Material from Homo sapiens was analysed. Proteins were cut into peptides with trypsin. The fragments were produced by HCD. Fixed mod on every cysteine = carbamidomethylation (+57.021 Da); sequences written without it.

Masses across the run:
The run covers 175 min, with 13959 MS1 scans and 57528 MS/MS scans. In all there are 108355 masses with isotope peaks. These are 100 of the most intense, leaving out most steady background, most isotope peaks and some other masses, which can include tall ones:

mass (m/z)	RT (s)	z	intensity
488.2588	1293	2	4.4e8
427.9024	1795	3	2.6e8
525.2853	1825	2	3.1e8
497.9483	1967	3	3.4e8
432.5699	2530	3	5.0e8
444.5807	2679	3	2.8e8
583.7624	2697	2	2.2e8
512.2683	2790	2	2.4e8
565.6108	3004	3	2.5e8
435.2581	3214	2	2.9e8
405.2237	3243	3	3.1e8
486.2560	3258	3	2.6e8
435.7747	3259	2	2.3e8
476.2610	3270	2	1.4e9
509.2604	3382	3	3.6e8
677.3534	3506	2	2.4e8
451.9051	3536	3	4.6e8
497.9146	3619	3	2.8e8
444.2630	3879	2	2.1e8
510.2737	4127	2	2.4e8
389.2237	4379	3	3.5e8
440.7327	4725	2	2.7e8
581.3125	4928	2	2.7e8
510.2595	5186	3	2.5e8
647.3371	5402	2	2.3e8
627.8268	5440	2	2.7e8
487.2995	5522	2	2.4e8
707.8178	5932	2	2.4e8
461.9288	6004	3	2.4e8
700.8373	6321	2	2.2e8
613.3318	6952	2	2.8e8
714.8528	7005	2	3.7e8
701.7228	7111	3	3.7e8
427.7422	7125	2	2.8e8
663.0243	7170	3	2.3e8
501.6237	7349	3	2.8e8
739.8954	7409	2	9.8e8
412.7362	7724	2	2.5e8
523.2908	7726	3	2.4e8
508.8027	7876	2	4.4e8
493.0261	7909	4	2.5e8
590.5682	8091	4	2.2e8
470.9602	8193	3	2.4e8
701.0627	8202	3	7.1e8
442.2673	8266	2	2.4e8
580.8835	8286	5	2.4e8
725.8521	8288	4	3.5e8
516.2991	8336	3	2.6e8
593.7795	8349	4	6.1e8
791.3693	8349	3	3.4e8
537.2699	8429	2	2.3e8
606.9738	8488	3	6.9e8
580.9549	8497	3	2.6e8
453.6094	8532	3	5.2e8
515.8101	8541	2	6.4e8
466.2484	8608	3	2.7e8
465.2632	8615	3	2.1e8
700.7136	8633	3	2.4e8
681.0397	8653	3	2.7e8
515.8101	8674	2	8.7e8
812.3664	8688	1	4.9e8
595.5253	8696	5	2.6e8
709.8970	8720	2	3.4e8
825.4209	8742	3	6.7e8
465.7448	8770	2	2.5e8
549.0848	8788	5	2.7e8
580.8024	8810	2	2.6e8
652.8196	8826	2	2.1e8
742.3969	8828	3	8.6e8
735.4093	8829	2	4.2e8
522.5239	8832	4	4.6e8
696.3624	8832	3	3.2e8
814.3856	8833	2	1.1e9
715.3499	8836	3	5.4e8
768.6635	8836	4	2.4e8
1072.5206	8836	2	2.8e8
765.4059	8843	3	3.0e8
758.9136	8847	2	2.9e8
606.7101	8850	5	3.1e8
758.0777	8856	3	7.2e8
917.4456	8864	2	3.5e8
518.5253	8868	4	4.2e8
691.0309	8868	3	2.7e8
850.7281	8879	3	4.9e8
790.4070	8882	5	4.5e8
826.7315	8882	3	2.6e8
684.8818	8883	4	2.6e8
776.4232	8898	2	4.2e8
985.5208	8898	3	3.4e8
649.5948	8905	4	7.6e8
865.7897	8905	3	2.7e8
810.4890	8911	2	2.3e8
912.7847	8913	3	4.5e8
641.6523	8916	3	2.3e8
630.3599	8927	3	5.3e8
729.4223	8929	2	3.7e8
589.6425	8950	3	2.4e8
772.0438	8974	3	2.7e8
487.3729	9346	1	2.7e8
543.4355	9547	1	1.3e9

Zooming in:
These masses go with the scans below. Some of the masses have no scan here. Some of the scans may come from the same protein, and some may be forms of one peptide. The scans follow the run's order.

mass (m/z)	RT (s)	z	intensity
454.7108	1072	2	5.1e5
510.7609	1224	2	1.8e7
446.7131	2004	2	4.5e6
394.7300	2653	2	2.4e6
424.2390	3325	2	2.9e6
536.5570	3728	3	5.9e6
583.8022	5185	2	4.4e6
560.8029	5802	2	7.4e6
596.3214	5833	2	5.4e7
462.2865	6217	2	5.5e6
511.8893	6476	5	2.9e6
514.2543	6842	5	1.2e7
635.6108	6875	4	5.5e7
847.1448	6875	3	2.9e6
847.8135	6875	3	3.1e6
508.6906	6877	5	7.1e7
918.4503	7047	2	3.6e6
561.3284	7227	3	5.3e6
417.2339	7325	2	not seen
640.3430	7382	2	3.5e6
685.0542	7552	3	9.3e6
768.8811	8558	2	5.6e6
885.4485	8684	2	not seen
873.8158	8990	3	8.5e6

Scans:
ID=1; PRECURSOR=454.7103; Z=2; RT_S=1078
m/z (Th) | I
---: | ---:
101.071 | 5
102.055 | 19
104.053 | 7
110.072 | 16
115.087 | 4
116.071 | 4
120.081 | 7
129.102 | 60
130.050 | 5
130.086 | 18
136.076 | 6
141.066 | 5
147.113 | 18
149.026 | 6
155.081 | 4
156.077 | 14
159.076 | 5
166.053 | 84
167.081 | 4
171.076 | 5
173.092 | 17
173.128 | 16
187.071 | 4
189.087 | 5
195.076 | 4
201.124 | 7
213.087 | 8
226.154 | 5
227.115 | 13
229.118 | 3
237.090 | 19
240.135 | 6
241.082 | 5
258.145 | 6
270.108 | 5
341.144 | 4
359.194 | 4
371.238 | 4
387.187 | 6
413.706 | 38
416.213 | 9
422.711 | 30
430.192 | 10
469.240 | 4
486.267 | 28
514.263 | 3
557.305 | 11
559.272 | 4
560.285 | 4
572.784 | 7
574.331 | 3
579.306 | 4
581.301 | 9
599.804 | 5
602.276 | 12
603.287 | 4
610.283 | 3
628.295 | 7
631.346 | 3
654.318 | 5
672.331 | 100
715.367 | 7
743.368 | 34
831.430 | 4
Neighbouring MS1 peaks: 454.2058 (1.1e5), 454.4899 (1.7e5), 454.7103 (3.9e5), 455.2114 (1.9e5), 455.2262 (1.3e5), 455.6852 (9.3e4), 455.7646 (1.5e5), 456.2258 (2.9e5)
Peak labels: 166.053 is y1 +M(ox), 237.090 is y2 +A, 371.238 is b3 +RLT, 486.267 is b4 +D, 557.305 is b5 +A, 672.331 is b6 +D, 743.368 is b7 +A, 102.055 is y1-CH4SO, 173.092 is y2-CH4SO, 469.240 is b4-NH3, 654.318 is b6-H2O, 422.711 is precursor-CH4SO++, 104.053 is M immonium
Potential peptides:
1. RLTDADAM(ox) [high]

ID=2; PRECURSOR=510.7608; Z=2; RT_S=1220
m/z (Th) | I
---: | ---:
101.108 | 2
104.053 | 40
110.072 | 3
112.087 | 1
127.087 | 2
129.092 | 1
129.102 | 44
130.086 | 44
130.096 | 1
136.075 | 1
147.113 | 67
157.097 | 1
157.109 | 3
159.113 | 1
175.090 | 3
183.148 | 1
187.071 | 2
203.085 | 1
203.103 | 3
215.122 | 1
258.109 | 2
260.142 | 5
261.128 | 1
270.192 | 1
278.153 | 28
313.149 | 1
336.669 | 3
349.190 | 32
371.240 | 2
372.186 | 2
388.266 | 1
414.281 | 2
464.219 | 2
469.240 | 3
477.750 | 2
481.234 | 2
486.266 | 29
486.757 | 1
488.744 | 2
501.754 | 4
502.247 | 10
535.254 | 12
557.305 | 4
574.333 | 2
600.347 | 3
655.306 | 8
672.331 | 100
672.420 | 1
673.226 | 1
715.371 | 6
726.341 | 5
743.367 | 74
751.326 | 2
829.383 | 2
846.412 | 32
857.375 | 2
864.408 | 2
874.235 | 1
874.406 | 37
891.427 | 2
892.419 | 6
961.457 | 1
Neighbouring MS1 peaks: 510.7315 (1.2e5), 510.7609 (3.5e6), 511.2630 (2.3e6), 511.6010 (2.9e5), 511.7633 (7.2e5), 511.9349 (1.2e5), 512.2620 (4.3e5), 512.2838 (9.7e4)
Against scan 1, the neutral mass is about 112.10 Da heavier. Shared peaks include that scan's b3, b4, b5, b6 and b7. Shifted by that mass: that scan's y1 to 278.153 (y2 here), y2 to 349.190 (y3 here).
Peak labels: 147.113 is y1 +K, 278.153 is y2 +M, 349.190 is y3 +A, 464.219 is y4 +D, 535.254 is y5 +A, 751.326 is y7 +TD, 864.408 is y8 +L, 270.192 is b2 +RL, 371.240 is b3 +T, 486.266 is b4 +D, 557.305 is b5 +A, 672.331 is b6 +D, 336.669 is b6++, 743.367 is b7 +A, 372.186 is b7++, 874.406 is b8 +M, 129.102 is y1-H2O, 130.086 is y1-NH3, 260.142 is y2-H2O, 261.128 is y2-NH3, 469.240 is b4-NH3, 655.306 is b6-NH3, 726.341 is b7-NH3, 857.375 is b8-NH3, 715.371 is a7, 846.412 is a8, 501.754 is precursor-H2O++, 502.247 is precursor-NH3++, 175.090 is internal AM-CO, 187.071 is internal DA, 203.085 is internal AM, 258.109 is internal ADA, 101.108 is K immonium, 104.053 is M immonium, 112.087 is R-NH3 immonium
Potential peptides:
1. RLTDADAMK [high]

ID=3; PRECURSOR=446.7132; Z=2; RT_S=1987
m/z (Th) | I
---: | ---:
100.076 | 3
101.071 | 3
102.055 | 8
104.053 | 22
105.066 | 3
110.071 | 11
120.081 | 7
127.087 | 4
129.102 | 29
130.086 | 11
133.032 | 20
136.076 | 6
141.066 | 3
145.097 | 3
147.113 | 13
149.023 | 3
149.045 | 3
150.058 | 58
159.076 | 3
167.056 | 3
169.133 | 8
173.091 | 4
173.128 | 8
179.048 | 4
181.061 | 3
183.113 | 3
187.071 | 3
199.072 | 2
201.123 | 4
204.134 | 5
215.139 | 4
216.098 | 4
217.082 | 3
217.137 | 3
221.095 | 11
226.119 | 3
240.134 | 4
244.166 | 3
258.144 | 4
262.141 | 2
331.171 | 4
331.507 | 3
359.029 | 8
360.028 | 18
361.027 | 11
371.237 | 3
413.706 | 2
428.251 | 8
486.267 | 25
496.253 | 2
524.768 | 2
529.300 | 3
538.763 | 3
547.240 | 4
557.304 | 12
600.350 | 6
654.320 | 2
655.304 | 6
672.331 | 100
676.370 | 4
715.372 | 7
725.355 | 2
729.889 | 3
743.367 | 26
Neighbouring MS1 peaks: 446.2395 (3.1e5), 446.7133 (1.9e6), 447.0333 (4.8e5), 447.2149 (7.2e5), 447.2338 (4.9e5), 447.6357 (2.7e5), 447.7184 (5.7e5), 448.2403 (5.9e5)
Relative to scan 1, the neutral mass is about 15.99 Da lighter. The peaks in common include scan 1's b3, b4, b5, b6 and b7. Moved by the same mass: that scan's y1 to 150.058, y2 to 221.095.
Peak labels: 150.058 is y1 +M, 221.095 is y2 +A, 371.237 is b3 +RLT, 486.267 is b4 +D, 557.304 is b5 +A, 672.331 is b6 +D, 743.367 is b7 +A, 654.320 is b6-H2O, 655.304 is b6-NH3, 725.355 is b7-H2O, 715.372 is a7, 159.076 is internal DA-CO, 187.071 is internal DA, 199.072 is internal TD-H2O, 215.139 is internal LT, 217.082 is internal TD, 104.053 is M immonium
Potential peptides:
1. RLTDADAM [high]

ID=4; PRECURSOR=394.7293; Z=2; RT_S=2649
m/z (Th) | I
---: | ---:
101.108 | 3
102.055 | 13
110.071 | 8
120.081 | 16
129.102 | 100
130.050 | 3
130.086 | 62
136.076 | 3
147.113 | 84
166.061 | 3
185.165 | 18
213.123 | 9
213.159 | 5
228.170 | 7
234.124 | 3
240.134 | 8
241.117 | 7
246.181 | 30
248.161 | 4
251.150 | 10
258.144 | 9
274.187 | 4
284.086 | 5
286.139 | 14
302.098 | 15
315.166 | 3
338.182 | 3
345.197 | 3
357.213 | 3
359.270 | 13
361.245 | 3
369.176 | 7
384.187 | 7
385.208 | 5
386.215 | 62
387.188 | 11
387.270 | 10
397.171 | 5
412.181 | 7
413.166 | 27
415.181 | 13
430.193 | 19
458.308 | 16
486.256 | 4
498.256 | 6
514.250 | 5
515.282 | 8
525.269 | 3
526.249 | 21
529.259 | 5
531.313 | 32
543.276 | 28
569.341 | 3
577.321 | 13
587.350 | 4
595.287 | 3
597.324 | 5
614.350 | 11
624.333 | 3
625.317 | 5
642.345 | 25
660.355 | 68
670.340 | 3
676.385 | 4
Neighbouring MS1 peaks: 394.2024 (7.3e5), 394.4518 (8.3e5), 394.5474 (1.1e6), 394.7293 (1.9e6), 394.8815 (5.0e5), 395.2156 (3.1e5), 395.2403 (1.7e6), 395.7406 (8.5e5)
Peak labels: 147.113 is y1 +K, 246.181 is y2 +V, 531.313 is y5 +GDI, 660.355 is y6 +E, 258.144 is b2 +KE, 315.166 is b3 +G, 430.193 is b4 +D, 543.276 is b5 +I, 642.345 is b6 +V, 129.102 is y1-H2O, 130.086 is y1-NH3, 228.170 is y2-H2O, 240.134 is b2-H2O, 241.117 is b2-NH3, 412.181 is b4-H2O, 413.166 is b4-NH3, 525.269 is b5-H2O, 526.249 is b5-NH3, 624.333 is b6-H2O, 625.317 is b6-NH3, 101.108 is a1, 515.282 is a5, 614.350 is a6, 386.215 is precursor-NH3++, 185.165 is internal IV-CO, 213.159 is internal IV, 284.086 is internal EGD-H2O, 286.139 is internal GDI, 302.098 is internal EGD, 385.208 is internal GDIV, 415.181 is internal EGDI, 102.055 is E immonium
Potential peptides:
1. KEGDIVK [medium]
2. KEGDLVK [very low]
Leucine and isoleucine cannot be told apart here.

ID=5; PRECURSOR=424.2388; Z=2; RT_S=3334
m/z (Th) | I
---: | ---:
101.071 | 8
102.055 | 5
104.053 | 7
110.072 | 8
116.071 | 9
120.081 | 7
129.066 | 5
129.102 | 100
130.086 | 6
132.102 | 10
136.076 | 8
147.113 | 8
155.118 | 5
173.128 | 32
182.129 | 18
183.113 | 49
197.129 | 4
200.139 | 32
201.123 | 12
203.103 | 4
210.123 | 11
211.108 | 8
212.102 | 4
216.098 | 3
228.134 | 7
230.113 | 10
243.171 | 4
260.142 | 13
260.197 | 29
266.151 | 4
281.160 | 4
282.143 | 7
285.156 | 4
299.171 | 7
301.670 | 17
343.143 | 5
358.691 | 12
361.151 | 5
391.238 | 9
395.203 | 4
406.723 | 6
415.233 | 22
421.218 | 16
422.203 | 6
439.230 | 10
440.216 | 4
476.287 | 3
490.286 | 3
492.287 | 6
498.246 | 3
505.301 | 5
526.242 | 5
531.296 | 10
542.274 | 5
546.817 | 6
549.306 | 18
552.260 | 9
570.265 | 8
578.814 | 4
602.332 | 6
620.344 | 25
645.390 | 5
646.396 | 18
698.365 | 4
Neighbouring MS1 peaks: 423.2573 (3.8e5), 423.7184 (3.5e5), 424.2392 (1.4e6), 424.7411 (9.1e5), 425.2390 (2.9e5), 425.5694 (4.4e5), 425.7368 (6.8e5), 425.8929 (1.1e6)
Peak labels: 132.102 is y1 +L, 260.197 is y2 +K, 391.238 is y3 +M, 492.287 is y4 +T, 549.306 is y5 +G, 620.344 is y6 +A, 228.134 is b2 +QV, 299.171 is b3 +A, 358.691 is b7++, 243.171 is y2-NH3, 531.296 is y5-H2O, 266.151 is y5-H2O++, 602.332 is y6-H2O, 301.670 is y6-H2O++, 210.123 is b2-H2O, 211.108 is b2-NH3, 281.160 is b3-H2O, 282.143 is b3-NH3, 439.230 is b5-H2O, 440.216 is b5-NH3, 570.265 is b6-H2O, 698.365 is b7-H2O, 101.071 is a1, 200.139 is a2, 415.233 is precursor-H2O++, 129.066 is internal AG, 212.102 is internal AGT-H2O, 230.113 is internal AGT, 260.142 is internal MK, 361.151 is internal AGTM, 104.053 is M immonium
Potential peptides:
1. QVAGTMKL [high]

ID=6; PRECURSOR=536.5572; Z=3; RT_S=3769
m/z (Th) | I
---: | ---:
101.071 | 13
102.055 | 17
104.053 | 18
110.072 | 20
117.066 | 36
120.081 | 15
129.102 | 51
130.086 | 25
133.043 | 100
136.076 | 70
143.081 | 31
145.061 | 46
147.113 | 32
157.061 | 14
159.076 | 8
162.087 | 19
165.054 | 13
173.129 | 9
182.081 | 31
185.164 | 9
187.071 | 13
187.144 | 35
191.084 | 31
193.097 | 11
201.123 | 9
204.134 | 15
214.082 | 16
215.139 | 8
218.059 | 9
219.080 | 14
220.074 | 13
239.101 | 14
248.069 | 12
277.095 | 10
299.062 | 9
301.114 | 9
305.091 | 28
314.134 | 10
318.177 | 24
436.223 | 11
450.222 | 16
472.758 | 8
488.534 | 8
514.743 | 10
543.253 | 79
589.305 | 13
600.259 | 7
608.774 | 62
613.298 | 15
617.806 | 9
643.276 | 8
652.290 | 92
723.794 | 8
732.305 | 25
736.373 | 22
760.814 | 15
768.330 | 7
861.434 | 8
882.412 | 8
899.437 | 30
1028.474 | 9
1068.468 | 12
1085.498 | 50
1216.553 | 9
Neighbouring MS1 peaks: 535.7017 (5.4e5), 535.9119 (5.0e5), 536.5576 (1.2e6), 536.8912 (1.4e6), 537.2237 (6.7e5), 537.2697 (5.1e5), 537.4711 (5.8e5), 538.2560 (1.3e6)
Peak labels: 147.113 is y1 +K, 204.134 is y2 +G, 318.177 is y3 +N, 589.305 is y5 +RD, 736.373 is y6 +F, 899.437 is y7 +Y, 450.222 is y7++, 1028.474 is y8 +E, 514.743 is y8++, 1085.498 is y9 +G, 543.253 is y9++, 608.774 is y10++ +M, 652.290 is y11++ +S, 732.305 is y12++ +C, 760.814 is y13++ +G, 145.061 is b2 +SG, 305.091 is b3 +C, 129.102 is y1-H2O, 130.086 is y1-NH3, 882.412 is y7-NH3, 1068.468 is y9-NH3, 600.259 is y10-NH3++, 723.794 is y12-NH3++, 117.066 is a2, 277.095 is a3, 159.076 is internal GE-CO, 187.071 is internal GE, 191.084 is internal SM-CO, 218.059 is internal GC, 219.080 is internal SM, 220.074 is internal CS-CO, 248.069 is internal CS, 102.055 is E immonium, 104.053 is M immonium, 120.081 is F immonium, 133.043 is C(cam) immonium, 136.076 is Y immonium
Potential peptides:
1. SGCSMGEYFRDNGK [high]

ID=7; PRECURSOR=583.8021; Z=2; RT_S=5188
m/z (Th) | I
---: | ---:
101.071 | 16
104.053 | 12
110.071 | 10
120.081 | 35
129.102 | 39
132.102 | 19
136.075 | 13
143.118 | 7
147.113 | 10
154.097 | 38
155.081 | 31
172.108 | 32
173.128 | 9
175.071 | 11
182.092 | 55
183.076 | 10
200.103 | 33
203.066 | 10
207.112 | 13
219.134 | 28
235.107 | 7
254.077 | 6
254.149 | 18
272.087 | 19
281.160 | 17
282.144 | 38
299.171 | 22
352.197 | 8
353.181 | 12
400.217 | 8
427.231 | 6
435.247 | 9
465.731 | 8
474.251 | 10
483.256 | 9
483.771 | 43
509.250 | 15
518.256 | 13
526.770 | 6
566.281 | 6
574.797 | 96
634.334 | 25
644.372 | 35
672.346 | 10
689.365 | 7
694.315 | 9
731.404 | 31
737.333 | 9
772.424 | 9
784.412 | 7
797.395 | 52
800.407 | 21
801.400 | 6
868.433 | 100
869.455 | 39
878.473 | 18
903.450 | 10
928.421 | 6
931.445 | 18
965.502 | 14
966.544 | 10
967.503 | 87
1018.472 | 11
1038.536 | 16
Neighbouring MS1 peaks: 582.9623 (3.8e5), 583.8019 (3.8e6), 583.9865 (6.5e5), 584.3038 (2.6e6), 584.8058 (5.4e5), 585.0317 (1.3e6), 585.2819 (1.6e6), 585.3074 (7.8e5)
Peak labels: 132.102 is y1 +L, 219.134 is y2 +S, 634.334 is y5 +RQM, 797.395 is y6 +Y, 868.433 is y7 +A, 967.503 is y8 +V, 1038.536 is y9 +A, 200.103 is b2 +QA, 299.171 is b3 +V, 689.365 is b6 +AYR, 518.256 is b9++ +QMS, 182.092 is b2-H2O, 183.076 is b2-NH3, 281.160 is b3-H2O, 282.144 is b3-NH3, 352.197 is b4-H2O, 353.181 is b4-NH3, 672.346 is b6-NH3, 800.407 is b7-NH3, 400.217 is b7-H2O++, 931.445 is b8-NH3, 465.731 is b8-H2O++, 1018.472 is b9-NH3, 509.250 is b9-H2O++, 101.071 is a1, 172.108 is a2, 574.797 is precursor-H2O++, 207.112 is internal AY-CO, 235.107 is internal AY, 104.053 is M immonium, 136.075 is Y immonium
Potential peptides:
1. QAVAYRQMSL [high]

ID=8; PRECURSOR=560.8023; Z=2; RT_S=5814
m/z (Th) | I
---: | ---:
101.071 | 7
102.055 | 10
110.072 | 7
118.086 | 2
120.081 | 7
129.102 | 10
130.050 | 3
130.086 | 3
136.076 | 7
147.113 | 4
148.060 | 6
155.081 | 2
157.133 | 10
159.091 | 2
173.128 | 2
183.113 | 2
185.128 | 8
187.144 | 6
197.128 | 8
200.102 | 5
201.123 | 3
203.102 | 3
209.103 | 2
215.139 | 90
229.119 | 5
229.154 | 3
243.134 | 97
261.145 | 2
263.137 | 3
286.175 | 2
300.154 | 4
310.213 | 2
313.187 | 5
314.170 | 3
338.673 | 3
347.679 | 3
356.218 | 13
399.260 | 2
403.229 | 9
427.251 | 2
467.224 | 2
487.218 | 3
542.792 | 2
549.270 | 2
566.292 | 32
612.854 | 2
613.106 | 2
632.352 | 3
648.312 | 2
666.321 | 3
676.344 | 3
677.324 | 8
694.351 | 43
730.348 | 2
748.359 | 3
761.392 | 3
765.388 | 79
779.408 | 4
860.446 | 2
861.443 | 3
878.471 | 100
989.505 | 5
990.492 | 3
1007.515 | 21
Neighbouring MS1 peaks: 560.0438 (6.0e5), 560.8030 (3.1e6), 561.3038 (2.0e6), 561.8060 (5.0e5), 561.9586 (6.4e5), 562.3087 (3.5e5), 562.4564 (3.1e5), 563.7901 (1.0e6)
Peak labels: 118.086 is y1 +V, 403.229 is y3 +RE, 566.292 is y4 +Y, 694.351 is y5 +Q, 347.679 is y5++, 765.388 is y6 +A, 878.471 is y7 +L, 1007.515 is y8 +E, 243.134 is b2 +LE, 356.218 is b3 +L, 427.251 is b4 +A, 229.119 is y2-H2O, 549.270 is y4-NH3, 676.344 is y5-H2O, 677.324 is y5-NH3, 338.673 is y5-H2O++, 748.359 is y6-NH3, 861.443 is y7-NH3, 989.505 is y8-H2O, 990.492 is y8-NH3, 215.139 is a2, 399.260 is a4, 157.133 is internal LA-CO, 185.128 is internal LA, 200.102 is internal AQ, 313.187 is internal LAQ, 314.170 is internal ELA, 101.071 is Q immonium, 102.055 is E immonium, 136.076 is Y immonium
Potential peptides:
1. LELAQYREV [high]

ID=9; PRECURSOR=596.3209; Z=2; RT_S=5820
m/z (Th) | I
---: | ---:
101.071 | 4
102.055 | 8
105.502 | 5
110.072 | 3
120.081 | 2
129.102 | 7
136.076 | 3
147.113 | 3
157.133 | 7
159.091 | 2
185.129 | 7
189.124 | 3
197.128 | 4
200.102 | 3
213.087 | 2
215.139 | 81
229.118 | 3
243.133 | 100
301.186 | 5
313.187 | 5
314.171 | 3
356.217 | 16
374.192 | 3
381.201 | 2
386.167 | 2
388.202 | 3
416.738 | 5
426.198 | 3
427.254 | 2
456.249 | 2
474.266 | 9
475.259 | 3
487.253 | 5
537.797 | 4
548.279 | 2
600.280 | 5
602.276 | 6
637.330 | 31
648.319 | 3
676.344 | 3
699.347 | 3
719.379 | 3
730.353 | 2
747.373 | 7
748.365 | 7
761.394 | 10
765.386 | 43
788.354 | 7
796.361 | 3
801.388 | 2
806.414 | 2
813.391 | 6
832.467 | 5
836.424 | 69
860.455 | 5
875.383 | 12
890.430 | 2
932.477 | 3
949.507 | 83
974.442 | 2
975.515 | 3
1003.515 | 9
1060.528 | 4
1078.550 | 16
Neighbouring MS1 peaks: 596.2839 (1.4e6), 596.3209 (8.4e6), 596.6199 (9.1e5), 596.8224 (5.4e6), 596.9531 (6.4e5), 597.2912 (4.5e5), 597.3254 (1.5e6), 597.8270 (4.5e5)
Against scan 8, this peptide measures about 71.04 Da heavier. Recurring here: that scan's b2, b3 and b4. Moved by the same mass: that scan's y1 to 189.124 (y2 here), y3 to 474.266 (y4 here), y4 to 637.330 (y5 here), y5 to 765.386 (y6 here), y6 to 836.424 (y7 here).
Peak labels: 189.124 is y2 +VA, 474.266 is y4 +RE, 637.330 is y5 +Y, 765.386 is y6 +Q, 836.424 is y7 +A, 949.507 is y8 +L, 475.259 is y8++, 1078.550 is y9 +E, 243.133 is b2 +LE, 356.217 is b3 +L, 427.254 is b4 +A, 1003.515 is b8, 747.373 is y6-H2O, 748.365 is y6-NH3, 374.192 is y6-H2O++, 932.477 is y8-NH3, 215.139 is a2, 157.133 is internal LA-CO, 185.129 is internal LA, 200.102 is internal AQ, 229.118 is internal EV, 313.187 is internal LAQ, 314.171 is internal ELA, 548.279 is internal YREV, 101.071 is Q immonium, 102.055 is E immonium, 136.076 is Y immonium
Potential peptides:
1. LELAQYREVA [high]

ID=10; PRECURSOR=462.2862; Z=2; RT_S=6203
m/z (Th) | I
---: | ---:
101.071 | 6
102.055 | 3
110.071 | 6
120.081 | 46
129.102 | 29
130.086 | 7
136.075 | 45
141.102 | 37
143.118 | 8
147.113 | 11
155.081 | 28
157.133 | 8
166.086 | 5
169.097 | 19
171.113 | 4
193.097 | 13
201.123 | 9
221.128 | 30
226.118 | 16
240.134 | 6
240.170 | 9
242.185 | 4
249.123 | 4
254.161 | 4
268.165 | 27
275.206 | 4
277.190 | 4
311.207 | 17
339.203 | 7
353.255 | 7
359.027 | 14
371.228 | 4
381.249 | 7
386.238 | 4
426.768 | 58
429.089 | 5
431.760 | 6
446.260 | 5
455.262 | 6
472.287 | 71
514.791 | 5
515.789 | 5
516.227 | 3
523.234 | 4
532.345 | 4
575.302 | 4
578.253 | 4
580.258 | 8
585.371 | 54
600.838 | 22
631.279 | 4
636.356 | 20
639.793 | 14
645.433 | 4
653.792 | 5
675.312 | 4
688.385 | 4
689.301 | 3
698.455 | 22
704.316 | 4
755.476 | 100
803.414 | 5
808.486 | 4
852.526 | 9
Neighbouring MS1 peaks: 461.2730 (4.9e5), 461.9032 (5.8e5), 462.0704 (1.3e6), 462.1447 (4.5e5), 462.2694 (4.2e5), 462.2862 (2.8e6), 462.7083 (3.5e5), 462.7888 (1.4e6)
Peak labels: 472.287 is y4, 585.371 is y5 +I, 698.455 is y6 +I, 755.476 is y7 +G, 852.526 is y8 +P, 426.768 is y8++, 169.097 is b2 +AP, 226.118 is b3 +G, 339.203 is b4 +I, 201.123 is y2-H2O, 455.262 is y4-NH3, 141.102 is a2, 311.207 is a4, 143.118 is internal GI-CO, 155.081 is internal PG, 171.113 is internal GI, 254.161 is internal PR, 268.165 is internal PGI, 381.249 is internal PGII
Potential peptides:
1. APGIIPRIS [high]

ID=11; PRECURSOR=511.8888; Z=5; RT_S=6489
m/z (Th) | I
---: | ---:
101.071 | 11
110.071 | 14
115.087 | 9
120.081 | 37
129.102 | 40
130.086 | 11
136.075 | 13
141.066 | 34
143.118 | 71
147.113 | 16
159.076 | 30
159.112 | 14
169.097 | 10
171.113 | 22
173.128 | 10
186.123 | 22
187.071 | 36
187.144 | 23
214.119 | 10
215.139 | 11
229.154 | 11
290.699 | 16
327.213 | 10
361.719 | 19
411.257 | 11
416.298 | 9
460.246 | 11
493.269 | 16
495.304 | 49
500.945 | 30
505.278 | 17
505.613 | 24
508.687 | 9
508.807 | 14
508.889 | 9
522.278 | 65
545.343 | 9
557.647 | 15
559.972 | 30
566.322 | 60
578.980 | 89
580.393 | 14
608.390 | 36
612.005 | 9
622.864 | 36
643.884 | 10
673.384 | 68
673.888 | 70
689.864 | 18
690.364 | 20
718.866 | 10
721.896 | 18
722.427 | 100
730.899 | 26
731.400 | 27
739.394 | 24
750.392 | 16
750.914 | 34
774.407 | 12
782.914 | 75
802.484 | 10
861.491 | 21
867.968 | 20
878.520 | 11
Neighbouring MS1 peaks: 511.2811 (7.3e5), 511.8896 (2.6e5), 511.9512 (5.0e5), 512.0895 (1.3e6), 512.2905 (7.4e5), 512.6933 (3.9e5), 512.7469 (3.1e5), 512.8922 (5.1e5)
Peak labels: 147.113 is y1 +K, 750.392 is y6, 689.864 is y13++, 460.246 is y13+++, 739.394 is y14++ +V, 493.269 is y14+++, 782.914 is y15++ +S, 522.278 is y15+++, 559.972 is y16+++ +L, 867.968 is y17++ +G, 578.980 is y17+++, 612.005 is y18+++ +V, 171.113 is b2 +GI, 327.213 is b3 +R, 495.304 is b5 +PA, 608.390 is b6 +I, 722.427 is b7 +N, 361.719 is b7++, 411.257 is b8++ +V, 878.520 is b9 +G, 129.102 is y1-H2O, 130.086 is y1-NH3, 750.914 is y15-CH4SO++, 774.407 is y15-NH3++, 861.491 is b9-NH3, 143.118 is a2, 580.393 is a6, 141.066 is internal SA-H2O, 159.076 is internal SA, 169.097 is internal PA, 186.123 is internal NV-CO, 214.119 is internal NV, 101.071 is Q immonium, 690.364 is y13++ iso1
Potential peptides:
1. GIRPAINVGLSVSRVGSAAQTRAM(ox)K [high]

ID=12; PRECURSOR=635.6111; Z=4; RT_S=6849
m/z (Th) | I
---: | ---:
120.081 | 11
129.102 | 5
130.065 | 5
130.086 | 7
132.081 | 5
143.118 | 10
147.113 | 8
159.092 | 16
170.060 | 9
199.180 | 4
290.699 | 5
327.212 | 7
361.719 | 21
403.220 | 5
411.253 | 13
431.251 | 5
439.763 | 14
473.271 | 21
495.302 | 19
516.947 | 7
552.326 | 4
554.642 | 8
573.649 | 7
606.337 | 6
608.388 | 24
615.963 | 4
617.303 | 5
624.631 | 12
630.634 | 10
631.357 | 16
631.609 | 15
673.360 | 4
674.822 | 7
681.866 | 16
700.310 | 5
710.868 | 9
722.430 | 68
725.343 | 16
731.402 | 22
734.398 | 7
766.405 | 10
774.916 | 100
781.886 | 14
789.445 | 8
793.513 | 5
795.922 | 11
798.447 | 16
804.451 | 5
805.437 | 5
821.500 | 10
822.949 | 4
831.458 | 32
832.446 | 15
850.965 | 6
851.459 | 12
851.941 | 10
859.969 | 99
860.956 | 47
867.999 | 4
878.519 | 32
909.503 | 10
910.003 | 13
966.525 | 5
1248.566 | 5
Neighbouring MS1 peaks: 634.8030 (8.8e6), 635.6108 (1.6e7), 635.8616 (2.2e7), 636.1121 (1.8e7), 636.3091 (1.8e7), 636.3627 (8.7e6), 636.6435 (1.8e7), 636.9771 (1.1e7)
Relative to scan 11, this peptide measures about 15.99 Da lighter. Shared peaks include that scan's b3, b5, b6, b7, b7++, b8++, b9 and y1. Moved by the same mass, divided by the ion's charge: scan 11's y6 to 734.398, y13++ to 681.866, y14++ to 731.402, y15++ to 774.916, y15+++ to 516.947.
Peak labels: 147.113 is y1 +K, 606.337 is y5, 734.398 is y6 +Q, 805.437 is y7 +A, 403.220 is y7++, 681.866 is y13++, 731.402 is y14++ +V, 774.916 is y15++ +S, 516.947 is y15+++, 831.458 is y16++ +L, 554.642 is y16+++, 859.969 is y17++ +G, 573.649 is y17+++, 909.503 is y18++ +V, 966.525 is y19++ +N, 327.212 is b3 +GIR, 495.302 is b5 +PA, 608.388 is b6 +I, 722.430 is b7 +N, 361.719 is b7++, 821.500 is b8 +V, 411.253 is b8++, 878.519 is b9 +G, 439.763 is b9++, 867.999 is b18++, 798.447 is b24+++, 129.102 is y1-H2O, 130.086 is y1-NH3, 673.360 is y13-NH3++, 766.405 is y15-NH3++, 822.949 is y16-NH3++, 850.965 is y17-H2O++, 851.459 is y17-NH3++, 431.251 is b9-NH3++, 143.118 is a2, 631.357 is precursor-NH3++++, 631.609 is precursor-NH3++++ iso1, 910.003 is y18++ iso1
Potential peptides:
1. GIRPAINVGLSVSRVGSAAQTRAMK [high]

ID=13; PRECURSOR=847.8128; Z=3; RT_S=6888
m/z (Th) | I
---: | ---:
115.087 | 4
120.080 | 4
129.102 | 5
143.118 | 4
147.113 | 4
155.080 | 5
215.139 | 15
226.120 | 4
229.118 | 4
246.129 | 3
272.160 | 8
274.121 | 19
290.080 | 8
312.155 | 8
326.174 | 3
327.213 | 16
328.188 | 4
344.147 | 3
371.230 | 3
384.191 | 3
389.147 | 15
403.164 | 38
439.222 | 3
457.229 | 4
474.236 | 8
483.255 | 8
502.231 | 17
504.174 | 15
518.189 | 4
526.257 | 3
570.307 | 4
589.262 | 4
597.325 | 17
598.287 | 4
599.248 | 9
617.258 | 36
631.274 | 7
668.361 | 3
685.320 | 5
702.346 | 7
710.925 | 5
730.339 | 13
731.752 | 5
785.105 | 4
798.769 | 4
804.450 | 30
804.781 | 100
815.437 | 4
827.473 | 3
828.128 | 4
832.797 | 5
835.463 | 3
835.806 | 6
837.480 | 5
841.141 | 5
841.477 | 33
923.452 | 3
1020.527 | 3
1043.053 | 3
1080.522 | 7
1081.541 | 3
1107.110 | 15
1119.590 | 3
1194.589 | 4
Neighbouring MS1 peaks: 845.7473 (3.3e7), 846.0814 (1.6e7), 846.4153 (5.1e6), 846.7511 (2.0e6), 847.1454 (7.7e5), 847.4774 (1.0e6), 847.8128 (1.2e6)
Peak labels: 147.113 is y1 +K, 1020.527 is y10, 1119.590 is y11 +V, 1107.110 is y22++, 327.213 is b3 +GIR, 710.925 is b14++, 129.102 is y1-H2O, 143.118 is a2, 841.141 is precursor-H2O+++, 841.477 is precursor-NH3+++
Potential peptides:
1. GIRPAINVGLSVSRVGSAAQTRAMK isolated at M+2 [low]

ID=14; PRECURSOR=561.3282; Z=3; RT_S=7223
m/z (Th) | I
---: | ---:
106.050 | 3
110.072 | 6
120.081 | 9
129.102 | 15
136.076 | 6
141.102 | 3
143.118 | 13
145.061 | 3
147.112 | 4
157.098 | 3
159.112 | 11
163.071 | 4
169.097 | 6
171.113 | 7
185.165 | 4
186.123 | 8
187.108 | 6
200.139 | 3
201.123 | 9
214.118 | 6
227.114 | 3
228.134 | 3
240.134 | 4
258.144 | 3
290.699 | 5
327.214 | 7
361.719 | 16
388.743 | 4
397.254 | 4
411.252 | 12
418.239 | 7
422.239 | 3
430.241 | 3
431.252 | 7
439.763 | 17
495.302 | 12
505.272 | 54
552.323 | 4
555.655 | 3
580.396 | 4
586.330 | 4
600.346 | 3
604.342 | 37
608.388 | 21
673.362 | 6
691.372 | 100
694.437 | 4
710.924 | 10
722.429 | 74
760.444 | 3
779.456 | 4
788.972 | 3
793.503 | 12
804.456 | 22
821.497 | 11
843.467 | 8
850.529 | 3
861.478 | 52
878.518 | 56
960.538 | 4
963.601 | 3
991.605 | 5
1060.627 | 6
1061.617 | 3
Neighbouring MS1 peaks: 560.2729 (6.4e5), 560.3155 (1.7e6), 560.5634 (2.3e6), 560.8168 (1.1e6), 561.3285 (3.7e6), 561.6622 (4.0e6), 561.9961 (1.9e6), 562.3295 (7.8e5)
Against scan 12, the neutral mass is about 857.45 Da lighter. The peaks in common include scan 12's b5, b6, b7, b7++, b8, b8++, b9 and b9++.
Peak labels: 106.050 is y1 +S, 163.071 is y2 +G, 418.239 is y4 +RV, 505.272 is y5 +S, 604.342 is y6 +V, 691.372 is y7 +S, 804.456 is y8 +L, 861.478 is y9 +G, 960.538 is y10 +V, 171.113 is b2 +GI, 327.214 is b3 +R, 495.302 is b5 +PA, 608.388 is b6 +I, 722.429 is b7 +N, 361.719 is b7++, 821.497 is b8 +V, 411.252 is b8++, 878.518 is b9 +G, 439.763 is b9++, 991.605 is b10 +L, 710.924 is b14++, 788.972 is b16++ +VG, 145.061 is y2-H2O, 586.330 is y6-H2O, 673.362 is y7-H2O, 843.467 is y9-H2O, 422.239 is y9-H2O++, 1060.627 is b11-H2O, 1061.617 is b11-NH3, 143.118 is a2, 580.396 is a6, 694.437 is a7, 793.503 is a8, 850.529 is a9, 555.655 is precursor-NH3+++, 129.102 is internal VG-CO, 141.102 is internal PA-CO, 157.098 is internal VG, 159.112 is internal SV-CO, 169.097 is internal PA, 186.123 is internal NV-CO, 187.108 is internal SV, 200.139 is internal IN-CO, 201.123 is internal LS, 214.118 is internal NV, 228.134 is internal IN, 240.134 is internal GLS-H2O, 258.144 is internal GLS, 430.241 is internal SVSR
Potential peptides:
1. GIRPAINVGLSVSRVGS [high]

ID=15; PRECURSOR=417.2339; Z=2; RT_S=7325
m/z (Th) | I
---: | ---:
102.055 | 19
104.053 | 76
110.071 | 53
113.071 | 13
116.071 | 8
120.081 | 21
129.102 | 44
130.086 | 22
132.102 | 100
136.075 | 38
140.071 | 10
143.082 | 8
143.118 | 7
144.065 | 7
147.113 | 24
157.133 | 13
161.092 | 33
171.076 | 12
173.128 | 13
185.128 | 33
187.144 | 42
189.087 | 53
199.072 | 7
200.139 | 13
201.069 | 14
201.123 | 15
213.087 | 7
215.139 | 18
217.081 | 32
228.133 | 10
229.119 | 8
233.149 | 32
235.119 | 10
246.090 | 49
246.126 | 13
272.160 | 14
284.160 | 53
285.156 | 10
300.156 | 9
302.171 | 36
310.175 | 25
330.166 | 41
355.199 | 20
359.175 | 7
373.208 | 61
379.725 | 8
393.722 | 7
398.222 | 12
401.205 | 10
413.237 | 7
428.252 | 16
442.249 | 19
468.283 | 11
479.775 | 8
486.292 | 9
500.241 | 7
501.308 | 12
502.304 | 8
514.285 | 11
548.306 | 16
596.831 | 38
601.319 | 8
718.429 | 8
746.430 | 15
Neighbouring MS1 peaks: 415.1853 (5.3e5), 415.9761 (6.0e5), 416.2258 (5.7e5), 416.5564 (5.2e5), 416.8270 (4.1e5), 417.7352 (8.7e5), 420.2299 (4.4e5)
Peak labels: 132.102 is y1 +I, 233.149 is y2 +T, 189.087 is b2 +TS, 302.171 is b3 +I, 373.208 is b4 +A, 486.292 is b5 +I, 601.319 is b6 +D, 215.139 is y2-H2O, 330.166 is y3-H2O, 514.285 is y5-H2O, 171.076 is b2-H2O, 284.160 is b3-H2O, 355.199 is b4-H2O, 468.283 is b5-H2O, 161.092 is a2, 272.160 is internal SIA, 300.156 is internal AID, 401.205 is internal AIDT, 413.237 is internal IAID
Potential peptides:
1. TSIAIDTI [high]

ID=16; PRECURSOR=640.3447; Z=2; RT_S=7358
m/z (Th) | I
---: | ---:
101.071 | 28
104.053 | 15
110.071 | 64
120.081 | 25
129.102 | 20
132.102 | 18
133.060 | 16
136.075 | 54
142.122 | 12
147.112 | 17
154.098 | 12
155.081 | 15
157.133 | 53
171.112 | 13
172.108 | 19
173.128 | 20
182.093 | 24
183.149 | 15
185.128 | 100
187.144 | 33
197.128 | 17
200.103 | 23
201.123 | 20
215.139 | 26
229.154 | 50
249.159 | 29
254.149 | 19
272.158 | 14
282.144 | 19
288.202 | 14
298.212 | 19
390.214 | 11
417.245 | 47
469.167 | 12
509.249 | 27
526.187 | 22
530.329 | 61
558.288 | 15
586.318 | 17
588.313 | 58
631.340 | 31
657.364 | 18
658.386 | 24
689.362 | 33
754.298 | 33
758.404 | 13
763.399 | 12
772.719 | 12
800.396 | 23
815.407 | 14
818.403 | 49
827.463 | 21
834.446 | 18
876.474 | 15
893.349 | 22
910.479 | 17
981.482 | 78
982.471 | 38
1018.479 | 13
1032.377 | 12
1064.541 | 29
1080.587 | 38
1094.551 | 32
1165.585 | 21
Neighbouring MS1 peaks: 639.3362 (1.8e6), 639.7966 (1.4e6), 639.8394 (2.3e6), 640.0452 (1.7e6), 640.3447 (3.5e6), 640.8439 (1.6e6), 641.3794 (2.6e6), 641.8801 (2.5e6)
Peak labels: 147.112 is y1 +K, 390.214 is y3 +GW, 588.313 is y5 +PT, 689.362 is y6 +T, 818.403 is y7 +E, 1094.551 is y9 +LY, 1165.585 is y10 +A, 185.128 is b2 +IA, 298.212 is b3 +L, 129.102 is y1-H2O, 800.396 is y7-H2O, 157.133 is a2, 136.075 is Y immonium
Potential peptides:
1. IALYETPTGWK isolated at M+1 [fairly high]

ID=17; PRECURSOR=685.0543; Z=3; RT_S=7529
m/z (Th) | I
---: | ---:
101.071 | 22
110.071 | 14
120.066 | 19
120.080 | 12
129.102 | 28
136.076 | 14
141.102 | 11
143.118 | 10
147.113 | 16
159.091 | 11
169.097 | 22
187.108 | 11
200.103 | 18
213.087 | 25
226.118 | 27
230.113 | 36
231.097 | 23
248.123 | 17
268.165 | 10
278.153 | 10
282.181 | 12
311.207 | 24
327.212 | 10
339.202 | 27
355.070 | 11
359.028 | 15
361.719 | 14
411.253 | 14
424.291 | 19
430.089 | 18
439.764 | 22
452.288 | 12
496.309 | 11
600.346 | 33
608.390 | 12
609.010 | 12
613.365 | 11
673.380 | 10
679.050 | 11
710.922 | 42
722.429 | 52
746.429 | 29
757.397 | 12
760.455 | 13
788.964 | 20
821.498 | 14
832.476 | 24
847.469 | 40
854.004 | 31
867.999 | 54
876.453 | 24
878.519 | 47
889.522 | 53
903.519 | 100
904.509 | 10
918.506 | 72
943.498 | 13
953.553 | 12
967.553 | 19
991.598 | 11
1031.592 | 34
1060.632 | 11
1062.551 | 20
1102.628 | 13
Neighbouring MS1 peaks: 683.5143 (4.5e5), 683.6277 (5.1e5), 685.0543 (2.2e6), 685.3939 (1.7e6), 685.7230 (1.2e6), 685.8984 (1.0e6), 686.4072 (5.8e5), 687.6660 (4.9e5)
Against scan 14, this peptide measures about 371.18 Da heavier. The peaks in common include that scan's b7++, b8, b8++, b9, b9++, b10, b14++ and b16++. Moved by the same mass: scan 14's y5 to 876.453 (y9 here), y7 to 1062.551 (y11 here).
Peak labels: 120.066 is y1 +T, 248.123 is y2 +Q, 876.453 is y9, 1062.551 is y11 +SV, 327.212 is b3 +GIR, 608.390 is b6 +PAI, 722.429 is b7 +N, 361.719 is b7++, 821.498 is b8 +V, 411.253 is b8++, 878.519 is b9 +G, 439.764 is b9++, 991.598 is b10 +L, 496.309 is b10++, 710.922 is b14++, 760.455 is b15++ +V, 788.964 is b16++ +G, 832.476 is b17++ +S, 867.999 is b18++ +A, 903.519 is b19++ +A, 967.553 is b20++ +Q, 230.113 is y2-H2O, 231.097 is y2-NH3, 1060.632 is b11-H2O, 143.118 is a2, 679.050 is precursor-H2O+++, 141.102 is internal PA-CO, 169.097 is internal PA, 187.108 is internal SV, 200.103 is internal AQ, 282.181 is internal PAI, 101.071 is Q immonium
Potential peptides:
1. GIRPAINVGLSVSRVGSAAQT [high]

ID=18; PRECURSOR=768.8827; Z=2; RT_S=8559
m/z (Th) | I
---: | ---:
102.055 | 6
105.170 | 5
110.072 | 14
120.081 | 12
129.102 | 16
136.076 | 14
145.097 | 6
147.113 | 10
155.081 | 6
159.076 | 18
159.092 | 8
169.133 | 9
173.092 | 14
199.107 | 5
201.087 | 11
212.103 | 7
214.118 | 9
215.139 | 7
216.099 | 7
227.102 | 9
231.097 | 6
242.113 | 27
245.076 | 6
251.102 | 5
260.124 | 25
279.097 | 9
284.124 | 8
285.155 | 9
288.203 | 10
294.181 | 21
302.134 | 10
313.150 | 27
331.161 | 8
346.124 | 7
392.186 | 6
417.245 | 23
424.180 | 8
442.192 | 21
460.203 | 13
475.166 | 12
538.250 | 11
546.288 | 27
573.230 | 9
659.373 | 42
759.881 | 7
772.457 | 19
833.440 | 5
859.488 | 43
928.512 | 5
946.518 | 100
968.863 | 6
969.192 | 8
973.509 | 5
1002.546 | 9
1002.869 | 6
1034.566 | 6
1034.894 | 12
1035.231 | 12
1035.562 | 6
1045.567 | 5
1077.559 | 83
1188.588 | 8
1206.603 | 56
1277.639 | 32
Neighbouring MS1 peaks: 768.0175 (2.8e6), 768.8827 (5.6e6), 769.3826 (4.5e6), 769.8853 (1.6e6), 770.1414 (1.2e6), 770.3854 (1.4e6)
Peak labels: 288.203 is y2 +RI, 417.245 is y3 +E, 546.288 is y4 +E, 659.373 is y5 +L, 772.457 is y6 +I, 859.488 is y7 +S, 946.518 is y8 +S, 1077.559 is y9 +M, 1206.603 is y10 +E, 1277.639 is y11 +A, 159.076 is b2 +TG, 260.124 is b3 +T, 331.161 is b4 +A, 460.203 is b5 +E, 928.512 is y8-H2O, 1188.588 is y10-H2O, 242.113 is b3-H2O, 313.150 is b4-H2O, 442.192 is b5-H2O, 573.230 is b6-H2O, 759.881 is precursor-H2O++, 145.097 is internal TA-CO, 155.081 is internal TA-H2O, 173.092 is internal TA, 201.087 is internal AE, 284.124 is internal TAE-H2O, 302.134 is internal TAE, 102.055 is E immonium
Potential peptides:
1. TGTAEMSSILEERI [high]

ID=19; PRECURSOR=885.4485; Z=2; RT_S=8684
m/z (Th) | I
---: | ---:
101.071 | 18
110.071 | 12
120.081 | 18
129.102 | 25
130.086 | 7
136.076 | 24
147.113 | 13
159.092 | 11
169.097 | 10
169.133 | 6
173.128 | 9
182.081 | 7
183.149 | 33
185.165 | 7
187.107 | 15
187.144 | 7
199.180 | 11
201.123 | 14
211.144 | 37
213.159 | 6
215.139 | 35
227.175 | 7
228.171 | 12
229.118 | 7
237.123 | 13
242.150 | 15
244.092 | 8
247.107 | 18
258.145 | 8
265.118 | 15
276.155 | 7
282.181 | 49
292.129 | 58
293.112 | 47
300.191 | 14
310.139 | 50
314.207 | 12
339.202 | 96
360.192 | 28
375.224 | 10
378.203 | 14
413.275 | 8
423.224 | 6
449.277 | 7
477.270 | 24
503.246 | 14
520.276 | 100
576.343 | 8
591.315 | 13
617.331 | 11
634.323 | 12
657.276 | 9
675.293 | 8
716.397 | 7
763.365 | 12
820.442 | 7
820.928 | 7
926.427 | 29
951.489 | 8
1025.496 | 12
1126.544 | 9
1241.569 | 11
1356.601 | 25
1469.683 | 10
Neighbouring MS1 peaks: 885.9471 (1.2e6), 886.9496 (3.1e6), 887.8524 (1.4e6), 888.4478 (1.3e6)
Peak labels: 182.081 is y1 +Y, 310.139 is y2 +Q, 423.224 is y3 +L, 520.276 is y4 +P, 591.315 is y5 +A, 265.118 is b2 +YT, 378.203 is b3 +I, 477.270 is b4 +V, 576.343 is b5 +V, 292.129 is y2-H2O, 293.112 is y2-NH3, 503.246 is y4-NH3, 247.107 is b2-H2O, 360.192 is b3-H2O, 716.397 is b7-H2O, 237.123 is a2, 449.277 is a4, 258.145 is internal VSA, 282.181 is internal APL, 314.207 is internal TIV, 339.202 is internal PLQ, 413.275 is internal TIVV, 101.071 is Q immonium, 136.076 is Y immonium
Potential peptides:
1. YTIVVSATASDAAPLQY [high]

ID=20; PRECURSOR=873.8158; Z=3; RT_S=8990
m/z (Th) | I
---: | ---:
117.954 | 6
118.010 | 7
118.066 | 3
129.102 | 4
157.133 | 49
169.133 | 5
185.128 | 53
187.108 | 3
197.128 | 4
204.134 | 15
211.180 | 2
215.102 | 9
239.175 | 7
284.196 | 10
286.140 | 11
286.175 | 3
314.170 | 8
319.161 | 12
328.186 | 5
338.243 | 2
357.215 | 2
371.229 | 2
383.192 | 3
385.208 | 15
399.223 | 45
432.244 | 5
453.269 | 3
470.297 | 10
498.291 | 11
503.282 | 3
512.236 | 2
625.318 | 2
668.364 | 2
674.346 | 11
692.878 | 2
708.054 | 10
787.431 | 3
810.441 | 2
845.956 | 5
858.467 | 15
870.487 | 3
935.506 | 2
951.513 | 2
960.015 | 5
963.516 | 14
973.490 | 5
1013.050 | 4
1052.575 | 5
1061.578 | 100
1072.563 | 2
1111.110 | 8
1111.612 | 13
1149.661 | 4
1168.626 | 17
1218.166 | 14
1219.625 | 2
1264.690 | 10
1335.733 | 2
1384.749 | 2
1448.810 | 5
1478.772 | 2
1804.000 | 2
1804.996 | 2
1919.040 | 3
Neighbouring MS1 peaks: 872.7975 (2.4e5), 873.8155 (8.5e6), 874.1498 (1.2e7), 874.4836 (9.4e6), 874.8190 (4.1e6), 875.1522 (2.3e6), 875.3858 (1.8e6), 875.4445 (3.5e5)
Peak labels: 204.134 is y2 +GK, 319.161 is y3 +D, 432.244 is y4 +I, 503.282 is y5 +A, 674.346 is y7 +GN, 787.431 is y8 +L, 858.467 is y9 +A, 973.490 is y10 +D, 1072.563 is y11 +V, 1384.749 is y14 +GRV, 692.878 is y14++, 870.487 is y17++ +ELL, 963.516 is y19++ +GE, 1013.050 is y20++ +V, 1061.578 is y21++ +P, 1111.110 is y22++ +V, 1168.626 is y23++ +D, 1218.166 is y24++ +V, 185.128 is b2 +AI, 284.196 is b3 +V, 399.223 is b4 +D, 498.291 is b5 +V, 1448.810 is b14, 129.102 is y1-H2O, 187.108 is y2-NH3, 1052.575 is y21-H2O++, 157.133 is a2, 371.229 is a4, 470.297 is a5, 169.133 is internal VP-CO, 197.128 is internal VP, 215.102 is internal VD, 286.140 is internal VGE, 314.170 is internal VDV, 328.186 is internal IVD, 383.192 is internal PVGE, 385.208 is internal VVDA, 512.236 is internal PVGEE, 625.318 is internal PVGEEL, 1111.612 is y22++ iso1
Potential peptides:
1. AIVDVPVGEELLGRVVDALGNAIDGK [high]

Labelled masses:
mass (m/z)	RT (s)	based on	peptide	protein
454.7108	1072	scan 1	RLTDADAM(ox)	ATP5F1A
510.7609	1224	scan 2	RLTDADAMK	ATP5F1A
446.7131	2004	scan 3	RLTDADAM	ATP5F1A
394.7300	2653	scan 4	KEGDIVK (I or L uncertain)	ATP5F1A (or a close relative)
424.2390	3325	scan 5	QVAGTMKL	ATP5F1A
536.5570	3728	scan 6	SGCSMGEYFRDNGK	ATP5F1A
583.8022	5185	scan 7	QAVAYRQMSL	ATP5F1A
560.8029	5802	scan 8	LELAQYREV	ATP5F1A
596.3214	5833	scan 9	LELAQYREVA	ATP5F1A
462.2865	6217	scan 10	APGIIPRIS	ATP5F1A
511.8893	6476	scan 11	GIRPAINVGLSVSRVGSAAQTRAM(ox)K	ATP5F1A
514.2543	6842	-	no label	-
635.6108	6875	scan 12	GIRPAINVGLSVSRVGSAAQTRAMK	ATP5F1A
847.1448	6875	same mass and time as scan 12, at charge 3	GIRPAINVGLSVSRVGSAAQTRAMK	ATP5F1A
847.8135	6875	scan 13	GIRPAINVGLSVSRVGSAAQTRAMK isolated at M+2 (uncertain)	ATP5F1A, if the peptide is right
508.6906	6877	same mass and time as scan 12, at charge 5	GIRPAINVGLSVSRVGSAAQTRAMK	ATP5F1A
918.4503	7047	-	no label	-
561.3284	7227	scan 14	GIRPAINVGLSVSRVGS	ATP5F1A
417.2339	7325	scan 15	TSIAIDTI	ATP5F1A
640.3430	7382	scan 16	IALYETPTGWK isolated at M+1	PGM1
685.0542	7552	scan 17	GIRPAINVGLSVSRVGSAAQT	ATP5F1A
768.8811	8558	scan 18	TGTAEMSSILEERI	ATP5F1A
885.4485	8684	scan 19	YTIVVSATASDAAPLQY	ATP5F1A
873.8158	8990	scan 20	AIVDVPVGEELLGRVVDALGNAIDGK	ATP5F1A

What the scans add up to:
- Scans 1, 2, 3, 4, 5, 6, 7, 8, 9, 10, 11, 12, 14, 15, 17, 18, 19 and 20: 16 peptides of ATP synthase F(1) complex subunit alpha, mitochondrial (ATP5F1A, P25705). These scans cover residues 46-59, 126-132, 136-161, 176-184, 219-226, 262-287, 292-305, 317-326 and 403-444 of its 553 residues. 1 of the peptides could also come from a close relative. Scan 13 may belong here too.